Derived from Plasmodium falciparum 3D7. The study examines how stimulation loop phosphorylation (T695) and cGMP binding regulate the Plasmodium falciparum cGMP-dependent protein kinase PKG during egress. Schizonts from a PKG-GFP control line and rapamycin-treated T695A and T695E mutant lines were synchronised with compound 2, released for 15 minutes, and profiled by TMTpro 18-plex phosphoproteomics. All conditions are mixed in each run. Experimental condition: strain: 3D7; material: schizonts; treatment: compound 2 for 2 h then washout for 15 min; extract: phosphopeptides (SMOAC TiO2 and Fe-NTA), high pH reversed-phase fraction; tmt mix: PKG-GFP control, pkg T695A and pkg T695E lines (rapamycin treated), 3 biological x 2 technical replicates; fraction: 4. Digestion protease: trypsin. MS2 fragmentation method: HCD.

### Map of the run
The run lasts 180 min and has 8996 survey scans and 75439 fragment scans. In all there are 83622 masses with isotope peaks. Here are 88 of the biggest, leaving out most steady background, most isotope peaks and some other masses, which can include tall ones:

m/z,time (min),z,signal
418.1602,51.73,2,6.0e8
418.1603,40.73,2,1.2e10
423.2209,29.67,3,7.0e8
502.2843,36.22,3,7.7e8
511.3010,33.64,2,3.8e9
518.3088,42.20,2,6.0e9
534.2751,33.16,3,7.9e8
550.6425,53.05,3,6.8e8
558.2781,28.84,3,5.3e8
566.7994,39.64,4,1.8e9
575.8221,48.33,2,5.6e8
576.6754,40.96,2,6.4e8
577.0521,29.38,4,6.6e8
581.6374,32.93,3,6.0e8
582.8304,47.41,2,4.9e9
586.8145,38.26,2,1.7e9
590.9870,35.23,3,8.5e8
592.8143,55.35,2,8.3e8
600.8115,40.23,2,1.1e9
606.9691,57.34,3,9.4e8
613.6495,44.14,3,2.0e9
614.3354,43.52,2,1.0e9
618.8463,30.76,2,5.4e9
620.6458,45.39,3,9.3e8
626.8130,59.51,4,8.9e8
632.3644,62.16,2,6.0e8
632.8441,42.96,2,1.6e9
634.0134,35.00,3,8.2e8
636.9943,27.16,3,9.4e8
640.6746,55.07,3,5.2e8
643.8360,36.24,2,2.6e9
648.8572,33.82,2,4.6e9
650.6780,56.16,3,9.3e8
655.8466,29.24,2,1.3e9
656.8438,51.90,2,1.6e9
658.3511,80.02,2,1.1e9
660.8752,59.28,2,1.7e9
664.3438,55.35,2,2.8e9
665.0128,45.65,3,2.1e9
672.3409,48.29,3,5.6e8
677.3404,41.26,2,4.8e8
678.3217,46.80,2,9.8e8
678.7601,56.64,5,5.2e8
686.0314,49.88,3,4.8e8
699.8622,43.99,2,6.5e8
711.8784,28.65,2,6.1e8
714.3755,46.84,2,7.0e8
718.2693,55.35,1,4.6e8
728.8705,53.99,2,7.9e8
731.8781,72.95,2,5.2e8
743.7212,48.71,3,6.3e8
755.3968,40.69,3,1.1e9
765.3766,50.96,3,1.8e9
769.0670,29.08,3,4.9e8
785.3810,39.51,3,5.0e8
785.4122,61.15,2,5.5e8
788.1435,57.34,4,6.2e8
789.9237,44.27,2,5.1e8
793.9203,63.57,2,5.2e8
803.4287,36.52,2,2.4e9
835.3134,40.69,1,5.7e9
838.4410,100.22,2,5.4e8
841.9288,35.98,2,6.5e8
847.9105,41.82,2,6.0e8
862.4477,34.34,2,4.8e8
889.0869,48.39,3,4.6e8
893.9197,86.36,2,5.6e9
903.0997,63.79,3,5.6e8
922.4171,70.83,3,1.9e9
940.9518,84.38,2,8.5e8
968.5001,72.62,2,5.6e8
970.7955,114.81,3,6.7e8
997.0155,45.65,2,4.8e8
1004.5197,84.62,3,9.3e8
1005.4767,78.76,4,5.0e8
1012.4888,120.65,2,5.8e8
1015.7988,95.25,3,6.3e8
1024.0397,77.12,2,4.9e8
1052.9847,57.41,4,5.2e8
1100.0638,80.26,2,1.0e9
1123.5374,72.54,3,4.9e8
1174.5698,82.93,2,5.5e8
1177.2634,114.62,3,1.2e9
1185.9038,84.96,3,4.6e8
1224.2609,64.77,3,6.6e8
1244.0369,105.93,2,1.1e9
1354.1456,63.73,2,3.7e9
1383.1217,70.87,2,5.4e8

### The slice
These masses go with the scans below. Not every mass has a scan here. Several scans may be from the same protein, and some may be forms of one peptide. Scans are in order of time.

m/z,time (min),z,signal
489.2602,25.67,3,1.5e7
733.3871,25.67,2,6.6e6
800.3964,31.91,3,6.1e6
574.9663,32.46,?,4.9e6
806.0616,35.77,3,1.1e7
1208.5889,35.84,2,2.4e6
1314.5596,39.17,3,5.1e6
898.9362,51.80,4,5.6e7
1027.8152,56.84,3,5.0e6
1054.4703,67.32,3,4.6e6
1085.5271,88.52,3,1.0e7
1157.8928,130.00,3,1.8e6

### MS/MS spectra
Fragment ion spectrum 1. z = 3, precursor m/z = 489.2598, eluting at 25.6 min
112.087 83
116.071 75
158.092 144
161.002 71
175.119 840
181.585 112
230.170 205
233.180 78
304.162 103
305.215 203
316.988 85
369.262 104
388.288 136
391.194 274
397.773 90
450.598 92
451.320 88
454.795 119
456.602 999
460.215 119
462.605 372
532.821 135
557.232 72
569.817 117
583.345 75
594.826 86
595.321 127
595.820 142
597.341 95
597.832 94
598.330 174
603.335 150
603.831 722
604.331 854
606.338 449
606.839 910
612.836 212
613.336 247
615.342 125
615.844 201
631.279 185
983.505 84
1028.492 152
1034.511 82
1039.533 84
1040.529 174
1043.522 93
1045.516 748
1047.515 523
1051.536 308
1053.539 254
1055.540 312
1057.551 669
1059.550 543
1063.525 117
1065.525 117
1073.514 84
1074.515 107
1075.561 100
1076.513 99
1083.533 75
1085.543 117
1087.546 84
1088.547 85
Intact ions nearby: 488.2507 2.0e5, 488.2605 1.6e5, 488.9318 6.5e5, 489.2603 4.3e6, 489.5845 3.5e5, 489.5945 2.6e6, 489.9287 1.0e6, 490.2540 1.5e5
Peptide candidates:
1. [TMTpro]-K[TMTpro]GNS[Phospho]SER | good
Assigned peaks: y1 = 175.119 | y2 = 304.162 | y3 = 391.194 | b1²⁺ = 369.262 | b2²⁺ = 397.773 | b3²⁺ = 454.795 | y1-NH3 = 158.092 | y4-H3PO4 = 460.215 | y6-H3PO4 = 631.279 | b5-H3PO4²⁺ = 532.821 | b6-H3PO4²⁺ = 597.341 | prec-H3PO4³⁺ = 456.602 | imm(R-NH3) = 112.087 | whole tag = 305.215

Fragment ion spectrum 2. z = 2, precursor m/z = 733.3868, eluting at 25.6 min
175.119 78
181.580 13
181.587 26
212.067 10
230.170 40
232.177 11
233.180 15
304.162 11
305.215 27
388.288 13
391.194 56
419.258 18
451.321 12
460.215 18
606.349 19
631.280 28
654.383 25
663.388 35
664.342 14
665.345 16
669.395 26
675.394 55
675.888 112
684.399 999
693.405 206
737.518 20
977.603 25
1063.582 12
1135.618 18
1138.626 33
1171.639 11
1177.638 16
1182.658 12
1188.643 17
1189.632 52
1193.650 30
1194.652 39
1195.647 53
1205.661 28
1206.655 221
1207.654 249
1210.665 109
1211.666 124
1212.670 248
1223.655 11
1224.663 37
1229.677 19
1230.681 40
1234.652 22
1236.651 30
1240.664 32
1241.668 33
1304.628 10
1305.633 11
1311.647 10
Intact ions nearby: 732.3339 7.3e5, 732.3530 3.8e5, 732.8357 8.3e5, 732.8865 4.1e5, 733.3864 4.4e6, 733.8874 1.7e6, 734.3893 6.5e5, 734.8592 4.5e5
The same neutral mass as scan 1, at another charge and at about the same time. The peaks in common include scan 1's y1, y2 and y3.
Peptide candidates:
1. [TMTpro]-K[TMTpro]GNS[Phospho]SER | fair
Assigned peaks: y1 = 175.119 | y2 = 304.162 | y3 = 391.194 | b1 = 737.518 | y4-H3PO4 = 460.215 | y6-H3PO4 = 631.280 | b4-H3PO4 = 977.603 | prec-H3PO4²⁺ = 684.399 | whole tag = 305.215

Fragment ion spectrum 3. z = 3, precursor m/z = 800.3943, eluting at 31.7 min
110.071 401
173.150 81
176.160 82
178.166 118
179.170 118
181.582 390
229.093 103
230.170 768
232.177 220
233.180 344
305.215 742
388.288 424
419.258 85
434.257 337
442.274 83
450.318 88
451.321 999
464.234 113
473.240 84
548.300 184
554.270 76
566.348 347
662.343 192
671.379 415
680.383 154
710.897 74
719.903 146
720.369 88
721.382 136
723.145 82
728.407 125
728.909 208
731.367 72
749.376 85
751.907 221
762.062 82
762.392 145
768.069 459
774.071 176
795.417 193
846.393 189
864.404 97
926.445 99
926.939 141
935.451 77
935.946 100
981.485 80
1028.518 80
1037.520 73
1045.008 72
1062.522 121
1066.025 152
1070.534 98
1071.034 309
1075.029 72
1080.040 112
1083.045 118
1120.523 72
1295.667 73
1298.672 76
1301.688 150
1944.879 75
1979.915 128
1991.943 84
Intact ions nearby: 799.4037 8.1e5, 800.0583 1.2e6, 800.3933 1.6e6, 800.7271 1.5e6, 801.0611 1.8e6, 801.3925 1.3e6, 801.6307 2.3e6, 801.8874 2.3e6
Peptide candidates:
1. [TMTpro]-ENNS[Phospho]DNNK[TMTpro]NDDK[TMTpro] | firm
Assigned peaks: y1 = 451.321 | y2 = 566.348 | y4 = 795.417 | y6²⁺ = 671.379 | y7²⁺ = 728.407 | y10²⁺ = 926.445 | b1 = 434.257 | b2 = 548.300 | b3 = 662.343 | b4-H3PO4 = 731.367 | b5-H3PO4 = 846.393 | whole tag = 305.215 | y7²⁺ M+1 = 728.909 | y10²⁺ M+1 = 926.939

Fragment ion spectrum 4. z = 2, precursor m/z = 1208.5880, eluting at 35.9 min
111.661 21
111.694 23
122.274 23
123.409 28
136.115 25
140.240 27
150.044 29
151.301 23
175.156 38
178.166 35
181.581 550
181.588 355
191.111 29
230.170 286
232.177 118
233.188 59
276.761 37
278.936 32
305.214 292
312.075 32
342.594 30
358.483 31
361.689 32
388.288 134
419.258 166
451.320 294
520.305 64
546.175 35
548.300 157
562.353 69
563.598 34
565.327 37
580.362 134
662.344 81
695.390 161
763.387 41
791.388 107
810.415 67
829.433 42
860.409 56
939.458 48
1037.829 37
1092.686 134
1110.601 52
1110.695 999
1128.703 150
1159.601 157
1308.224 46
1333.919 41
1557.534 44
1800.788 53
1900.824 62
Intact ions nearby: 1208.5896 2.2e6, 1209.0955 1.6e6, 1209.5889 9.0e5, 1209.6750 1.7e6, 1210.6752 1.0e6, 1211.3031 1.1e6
Peptide candidates:
1. [TMTpro]-NENES[Phospho]SK[TMTpro]EDDEK[TMTpro] | fair
2. [TMTpro]-NENESS[Phospho]K[TMTpro]EDDEK[TMTpro] | speculative
Assigned peaks for the first candidate: y1 = 451.320 | y2 = 580.362 | y3 = 695.390 | y4 = 810.415 | y5 = 939.458 | b1 = 419.258 | b2 = 548.300 | b3 = 662.344 | b4 = 791.388 | y2-H2O = 562.353 | b5-H3PO4 = 860.409 | a2 = 520.305 | a4 = 763.387 | prec-H3PO4²⁺ = 1159.601 | whole tag = 305.214

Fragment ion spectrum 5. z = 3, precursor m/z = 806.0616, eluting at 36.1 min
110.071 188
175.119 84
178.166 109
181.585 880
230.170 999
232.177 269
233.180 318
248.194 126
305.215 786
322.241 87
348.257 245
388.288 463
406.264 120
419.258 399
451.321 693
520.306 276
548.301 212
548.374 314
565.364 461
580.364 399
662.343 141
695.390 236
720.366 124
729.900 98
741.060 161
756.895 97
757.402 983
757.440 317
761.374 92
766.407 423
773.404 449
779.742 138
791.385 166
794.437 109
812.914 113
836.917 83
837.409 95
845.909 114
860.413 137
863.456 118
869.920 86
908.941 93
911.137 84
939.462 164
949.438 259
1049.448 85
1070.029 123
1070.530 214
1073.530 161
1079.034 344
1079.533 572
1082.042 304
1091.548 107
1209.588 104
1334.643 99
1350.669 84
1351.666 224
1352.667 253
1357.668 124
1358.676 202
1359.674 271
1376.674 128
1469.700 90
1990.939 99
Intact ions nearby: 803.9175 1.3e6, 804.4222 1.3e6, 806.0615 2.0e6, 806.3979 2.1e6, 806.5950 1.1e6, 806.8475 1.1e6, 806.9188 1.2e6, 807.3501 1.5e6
Peptide candidates:
1. [TMTpro]-NENES[Phospho]SK[TMTpro]EDDEK[TMTpro] | firm
Assigned peaks: y1 = 451.321 | y2 = 580.364 | y3 = 695.390 | y5 = 939.462 | y7²⁺ = 729.900 | b1 = 419.258 | b2 = 548.301 | b3 = 662.343 | b4 = 791.385 | b5-H3PO4 = 860.413 | b10-H3PO4²⁺ = 869.920 | a2 = 520.306 | prec-H3PO4³⁺ = 773.404 | whole tag = 305.215

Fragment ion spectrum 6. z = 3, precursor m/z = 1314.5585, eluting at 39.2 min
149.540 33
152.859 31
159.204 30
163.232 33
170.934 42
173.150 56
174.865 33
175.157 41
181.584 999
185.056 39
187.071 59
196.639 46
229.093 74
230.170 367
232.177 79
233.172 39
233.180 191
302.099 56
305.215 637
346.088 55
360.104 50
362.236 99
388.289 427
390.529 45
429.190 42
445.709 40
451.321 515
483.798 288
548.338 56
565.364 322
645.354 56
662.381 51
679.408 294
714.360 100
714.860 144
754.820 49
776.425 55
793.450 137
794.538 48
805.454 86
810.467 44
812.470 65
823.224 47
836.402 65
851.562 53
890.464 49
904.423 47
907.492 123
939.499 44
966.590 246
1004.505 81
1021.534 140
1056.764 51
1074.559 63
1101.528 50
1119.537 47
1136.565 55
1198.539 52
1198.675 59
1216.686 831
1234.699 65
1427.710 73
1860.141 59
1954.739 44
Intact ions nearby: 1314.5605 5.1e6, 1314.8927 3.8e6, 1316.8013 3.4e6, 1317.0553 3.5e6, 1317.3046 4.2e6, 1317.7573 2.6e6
Peptide candidates:
1. [TMTpro]-GK[TMTpro]GDGEC[Carbamidomethyl]DGEGEGEDDDEDDDDNNNNNK[TMTpro] picked at isotope +1 | good
Assigned peaks: y1 = 451.321 | y2 = 565.364 | y3 = 679.408 | y4 = 793.450 | y5 = 907.492 | y6 = 1021.534 | y7 = 1136.565 | b1 = 362.236 | b2 = 794.538 | b3 = 851.562 | b4 = 966.590 | b4²⁺ = 483.798 | b8 = 1427.710 | b8²⁺ = 714.360 | y2-NH3 = 548.338 | y3-NH3 = 662.381 | y4-NH3 = 776.425 | y5-NH3 = 890.464 | y6-NH3 = 1004.505 | y7-NH3 = 1119.537 | int DGE = 302.099 | int DDD = 346.088 | int EDD = 360.104 | whole tag = 305.215 | b8²⁺ M+1 = 714.860

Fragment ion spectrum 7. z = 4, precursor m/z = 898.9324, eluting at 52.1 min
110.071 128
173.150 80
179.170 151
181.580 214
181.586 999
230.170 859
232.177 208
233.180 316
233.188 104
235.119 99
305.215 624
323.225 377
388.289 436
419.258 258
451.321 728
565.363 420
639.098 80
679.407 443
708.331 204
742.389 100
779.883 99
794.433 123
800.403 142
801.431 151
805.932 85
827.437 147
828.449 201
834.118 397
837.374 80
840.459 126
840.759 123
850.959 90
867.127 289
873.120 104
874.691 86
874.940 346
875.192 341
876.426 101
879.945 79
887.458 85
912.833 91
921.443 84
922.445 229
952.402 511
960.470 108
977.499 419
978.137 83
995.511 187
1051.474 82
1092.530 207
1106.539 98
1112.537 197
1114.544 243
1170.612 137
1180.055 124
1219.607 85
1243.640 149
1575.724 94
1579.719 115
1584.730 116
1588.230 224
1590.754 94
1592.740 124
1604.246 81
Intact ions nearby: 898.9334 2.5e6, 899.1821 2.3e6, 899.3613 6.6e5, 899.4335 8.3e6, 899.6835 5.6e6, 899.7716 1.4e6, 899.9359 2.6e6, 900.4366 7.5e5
Peptide candidates:
1. [TMTpro]-NC[Carbamidomethyl]EEDVK[TMTpro]DEDK[TMTpro]ENNS[Phospho]DNNK[TMTpro] | firm
Assigned peaks: y1 = 451.321 | y2 = 565.363 | y3 = 679.407 | y4 = 794.433 | b1 = 419.258 | b3 = 708.331 | b4 = 837.374 | b5 = 952.402 | b6 = 1051.474 | b7²⁺ = 742.389 | y6-H3PO4 = 977.499 | whole tag = 305.215

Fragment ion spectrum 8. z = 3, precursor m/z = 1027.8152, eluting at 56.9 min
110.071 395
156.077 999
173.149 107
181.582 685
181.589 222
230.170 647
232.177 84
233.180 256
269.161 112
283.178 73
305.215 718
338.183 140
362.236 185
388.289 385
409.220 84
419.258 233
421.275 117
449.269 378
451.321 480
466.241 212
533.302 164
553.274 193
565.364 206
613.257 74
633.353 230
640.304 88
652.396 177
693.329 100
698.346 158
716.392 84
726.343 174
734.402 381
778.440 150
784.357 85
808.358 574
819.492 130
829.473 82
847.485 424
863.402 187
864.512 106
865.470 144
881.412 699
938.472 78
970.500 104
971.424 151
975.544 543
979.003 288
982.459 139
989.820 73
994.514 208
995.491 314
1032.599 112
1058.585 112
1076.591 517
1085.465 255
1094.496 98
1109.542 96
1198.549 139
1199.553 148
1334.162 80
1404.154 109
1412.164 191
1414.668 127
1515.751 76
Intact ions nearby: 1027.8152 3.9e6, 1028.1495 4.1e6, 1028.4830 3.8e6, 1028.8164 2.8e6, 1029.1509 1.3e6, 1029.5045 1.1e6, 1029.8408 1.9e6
Peptide candidates:
1. [TMTpro]-NNC[Carbamidomethyl]DYNIK[TMTpro]EDDESGS[Phospho]SNK[TMTpro] | good
2. [TMTpro]-NNC[Carbamidomethyl]DYNIK[TMTpro]EDDES[Phospho]GSSNK[TMTpro] | speculative
Assigned peaks for the first candidate: y1 = 451.321 | y2 = 565.364 | y3 = 652.396 | b1 = 419.258 | b2 = 533.302 | b3 = 693.329 | b4 = 808.358 | b5 = 971.424 | b6 = 1085.465 | b7 = 1198.549 | y5-H3PO4 = 778.440 | y6-H3PO4 = 865.470 | y7-H3PO4 = 994.514 | y8-H3PO4 = 1109.542 | whole tag = 305.215 | b7 M+1 = 1199.553

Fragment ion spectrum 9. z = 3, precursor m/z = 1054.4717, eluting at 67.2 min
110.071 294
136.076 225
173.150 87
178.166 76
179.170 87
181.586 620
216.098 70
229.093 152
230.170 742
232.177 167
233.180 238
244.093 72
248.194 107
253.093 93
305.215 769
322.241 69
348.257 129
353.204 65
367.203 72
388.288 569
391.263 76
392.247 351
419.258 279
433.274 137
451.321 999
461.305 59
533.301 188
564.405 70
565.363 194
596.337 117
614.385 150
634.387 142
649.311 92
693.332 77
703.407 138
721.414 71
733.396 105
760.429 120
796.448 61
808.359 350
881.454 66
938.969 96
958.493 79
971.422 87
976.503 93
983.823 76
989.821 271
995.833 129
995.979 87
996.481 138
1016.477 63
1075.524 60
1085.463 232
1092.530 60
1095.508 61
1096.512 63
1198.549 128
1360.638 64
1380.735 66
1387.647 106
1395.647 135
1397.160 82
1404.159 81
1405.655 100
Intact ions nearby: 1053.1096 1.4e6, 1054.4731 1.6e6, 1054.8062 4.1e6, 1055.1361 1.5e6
Relative to scan 8, this peptide measures about 79.97 Da heavier. Recurring here: scan 8's b2, b3, b4, b5, b6, b7, y1 and y2.
Peptide candidates:
1. [TMTpro]-NNC[Carbamidomethyl]DYNIK[TMTpro]EDDES[Phospho]GSS[Phospho]NK[TMTpro] | fair
2. [TMTpro]-NNC[Carbamidomethyl]DYNIK[TMTpro]EDDES[Phospho]GS[Phospho]SNK[TMTpro] | speculative
3. [TMTpro]-NNC[Carbamidomethyl]DYNIK[TMTpro]EDDESGS[Phospho]S[Phospho]NK[TMTpro] | speculative
Assigned peaks for the first candidate: y1 = 451.321 | y2 = 565.363 | b1 = 419.258 | b2 = 533.301 | b3 = 693.332 | b4 = 808.359 | b5 = 971.422 | b6 = 1085.463 | b7 = 1198.549 | y3-H3PO4 = 634.387 | y4-H3PO4 = 721.414 | a1 = 391.263 | imm(Y) = 136.076 | whole tag = 305.215

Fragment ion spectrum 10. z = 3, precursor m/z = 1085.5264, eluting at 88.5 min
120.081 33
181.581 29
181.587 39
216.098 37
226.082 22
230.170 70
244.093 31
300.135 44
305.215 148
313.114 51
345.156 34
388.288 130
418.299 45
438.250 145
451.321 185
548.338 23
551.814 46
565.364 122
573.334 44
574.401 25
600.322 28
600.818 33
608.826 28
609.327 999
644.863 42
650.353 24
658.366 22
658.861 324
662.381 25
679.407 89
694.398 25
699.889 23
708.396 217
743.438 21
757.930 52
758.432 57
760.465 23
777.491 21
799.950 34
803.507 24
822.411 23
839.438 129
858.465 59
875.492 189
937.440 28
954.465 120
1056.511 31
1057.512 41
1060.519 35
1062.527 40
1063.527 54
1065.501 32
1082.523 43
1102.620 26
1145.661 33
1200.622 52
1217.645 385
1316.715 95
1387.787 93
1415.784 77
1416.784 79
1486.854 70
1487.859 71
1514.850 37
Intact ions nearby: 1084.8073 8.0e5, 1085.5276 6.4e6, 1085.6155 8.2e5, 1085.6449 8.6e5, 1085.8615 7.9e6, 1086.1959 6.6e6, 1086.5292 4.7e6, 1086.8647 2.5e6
Peptide candidates:
1. [TMTpro]-IRGEDINDVVVTNES[Phospho]FQDC[Carbamidomethyl]NNK[TMTpro] | fair
2. [TMTpro]-IRGEDINDVVVT[Phospho]NESFQDC[Carbamidomethyl]NNK[TMTpro] | speculative
Assigned peaks for the first candidate: y1 = 451.321 | y2 = 565.364 | y3 = 679.407 | y4 = 839.438 | y5 = 954.465 | y6 = 1082.523 | b1 = 418.299 | b2 = 574.401 | b4 = 760.465 | b5 = 875.492 | b5²⁺ = 438.250 | b7 = 1102.620 | b7²⁺ = 551.814 | b8 = 1217.645 | b8²⁺ = 609.327 | b9 = 1316.715 | b9²⁺ = 658.861 | b10 = 1415.784 | b10²⁺ = 708.396 | b11 = 1514.850 | b11²⁺ = 757.930 | y2-NH3 = 548.338 | y3-NH3 = 662.381 | y4-NH3 = 822.411 | y5-NH3 = 937.440 | y6-NH3 = 1065.501 | b4-NH3 = 743.438 | b5-NH3 = 858.465 | b8-NH3 = 1200.622 | b8-H2O²⁺ = 600.322 | b8-NH3²⁺ = 600.818 | b9-NH3²⁺ = 650.353 | b10-NH3²⁺ = 699.889 | a10 = 1387.787 | a11 = 1486.854 | int TN = 216.098 | int NE-H2O = 226.082 | int NE = 244.093 | imm(F) = 120.081 | whole tag = 305.215 | b11²⁺ M+1 = 758.432 | b10 M+1 = 1416.784 | a11 M+1 = 1487.859

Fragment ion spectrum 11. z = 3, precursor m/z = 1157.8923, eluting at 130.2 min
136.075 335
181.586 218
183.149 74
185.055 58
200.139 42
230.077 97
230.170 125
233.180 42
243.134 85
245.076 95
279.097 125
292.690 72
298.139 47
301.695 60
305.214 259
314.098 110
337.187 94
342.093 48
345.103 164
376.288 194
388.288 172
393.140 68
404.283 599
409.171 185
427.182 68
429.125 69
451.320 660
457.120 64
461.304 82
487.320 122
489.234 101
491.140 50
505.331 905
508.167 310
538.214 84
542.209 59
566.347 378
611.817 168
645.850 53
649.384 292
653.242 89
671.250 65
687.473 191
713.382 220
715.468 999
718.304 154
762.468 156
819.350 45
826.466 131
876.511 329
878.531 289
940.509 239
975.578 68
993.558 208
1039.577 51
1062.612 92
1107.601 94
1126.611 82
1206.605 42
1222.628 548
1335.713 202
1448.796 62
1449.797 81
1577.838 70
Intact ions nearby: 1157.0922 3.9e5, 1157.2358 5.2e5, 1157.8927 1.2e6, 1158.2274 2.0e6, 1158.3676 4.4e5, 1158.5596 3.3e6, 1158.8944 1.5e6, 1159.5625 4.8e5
Peptide candidates:
1. [TMTpro]-VTPIYDNDIIEIS[Phospho]DEDESVNLM[Oxidation]DK[TMTpro] | good
Assigned peaks: y1 = 451.320 | y2 = 566.347 | y3 = 713.382 | y4 = 826.466 | y5 = 940.509 | y6 = 1039.577 | y7 = 1126.611 | b1 = 404.283 | b2 = 505.331 | b4 = 715.468 | b5 = 878.531 | b6 = 993.558 | b7 = 1107.601 | b8 = 1222.628 | b9 = 1335.713 | b10 = 1448.796 | b11 = 1577.838 | y3-CH4SO = 649.384 | y4-CH4SO = 762.468 | y5-CH4SO = 876.511 | y6-CH4SO = 975.578 | y7-CH4SO = 1062.612 | b2-H2O = 487.320 | a1 = 376.288 | a4 = 687.473 | int DN = 230.077 | int IE = 243.134 | int DE = 245.076 | int YD = 279.097 | int DND = 345.103 | int YDN = 393.140 | int PIYD = 489.234 | int YDND = 508.167 | int PIYDND = 718.304 | imm(Y) = 136.075 | whole tag = 305.214 | b10 M+1 = 1449.797

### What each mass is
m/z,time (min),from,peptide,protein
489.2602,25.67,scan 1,[TMTpro]-K[TMTpro]GNS[Phospho]SER,HECT-type E3 ubiquitin transferase (C0H4K6)
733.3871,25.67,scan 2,[TMTpro]-K[TMTpro]GNS[Phospho]SER (uncertain),"HECT-type E3 ubiquitin transferase (C0H4K6), if the peptide is right"
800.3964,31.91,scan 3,[TMTpro]-ENNS[Phospho]DNNK[TMTpro]NDDK[TMTpro],HECT-type E3 ubiquitin transferase (C0H4K6)
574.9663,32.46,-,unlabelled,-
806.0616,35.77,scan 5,[TMTpro]-NENES[Phospho]SK[TMTpro]EDDEK[TMTpro],HECT-type E3 ubiquitin transferase (C0H4K6)
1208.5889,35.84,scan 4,[TMTpro]-NENES[Phospho]SK[TMTpro]EDDEK[TMTpro] (site uncertain),HECT-type E3 ubiquitin transferase (C0H4K6)
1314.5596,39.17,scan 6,[TMTpro]-GK[TMTpro]GDGEC[Carbamidomethyl]DGEGEGEDDDEDDDDNNNNNK[TMTpro] picked at isotope +1,HECT-type E3 ubiquitin transferase (C0H4K6)
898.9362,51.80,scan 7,[TMTpro]-NC[Carbamidomethyl]EEDVK[TMTpro]DEDK[TMTpro]ENNS[Phospho]DNNK[TMTpro],HECT-type E3 ubiquitin transferase (C0H4K6)
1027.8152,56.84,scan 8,[TMTpro]-NNC[Carbamidomethyl]DYNIK[TMTpro]EDDESGS[Phospho]SNK[TMTpro] (site uncertain),HECT-type E3 ubiquitin transferase (C0H4K6)
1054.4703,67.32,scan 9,[TMTpro]-NNC[Carbamidomethyl]DYNIK[TMTpro]EDDES[Phospho]GSS[Phospho]NK[TMTpro] (site uncertain),HECT-type E3 ubiquitin transferase (C0H4K6)
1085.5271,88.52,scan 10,[TMTpro]-IRGEDINDVVVTNES[Phospho]FQDC[Carbamidomethyl]NNK[TMTpro] (site uncertain),HECT-type E3 ubiquitin transferase (C0H4K6)
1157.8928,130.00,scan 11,[TMTpro]-VTPIYDNDIIEIS[Phospho]DEDESVNLM[Oxidation]DK[TMTpro],HECT-type E3 ubiquitin transferase (C0H4K6)

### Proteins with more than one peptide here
- Scans 1, 3, 4, 5, 6, 7, 8, 9, 10 and 11: 8 peptides of HECT-type E3 ubiquitin transferase (PF3D7_0704600, C0H4K6). These scans cover residues 99-105, 199-221, 239-250, 547-570, 594-615, 1398-1425 and 1518-1535 of its 3893 residues. Scan 2 may belong here too.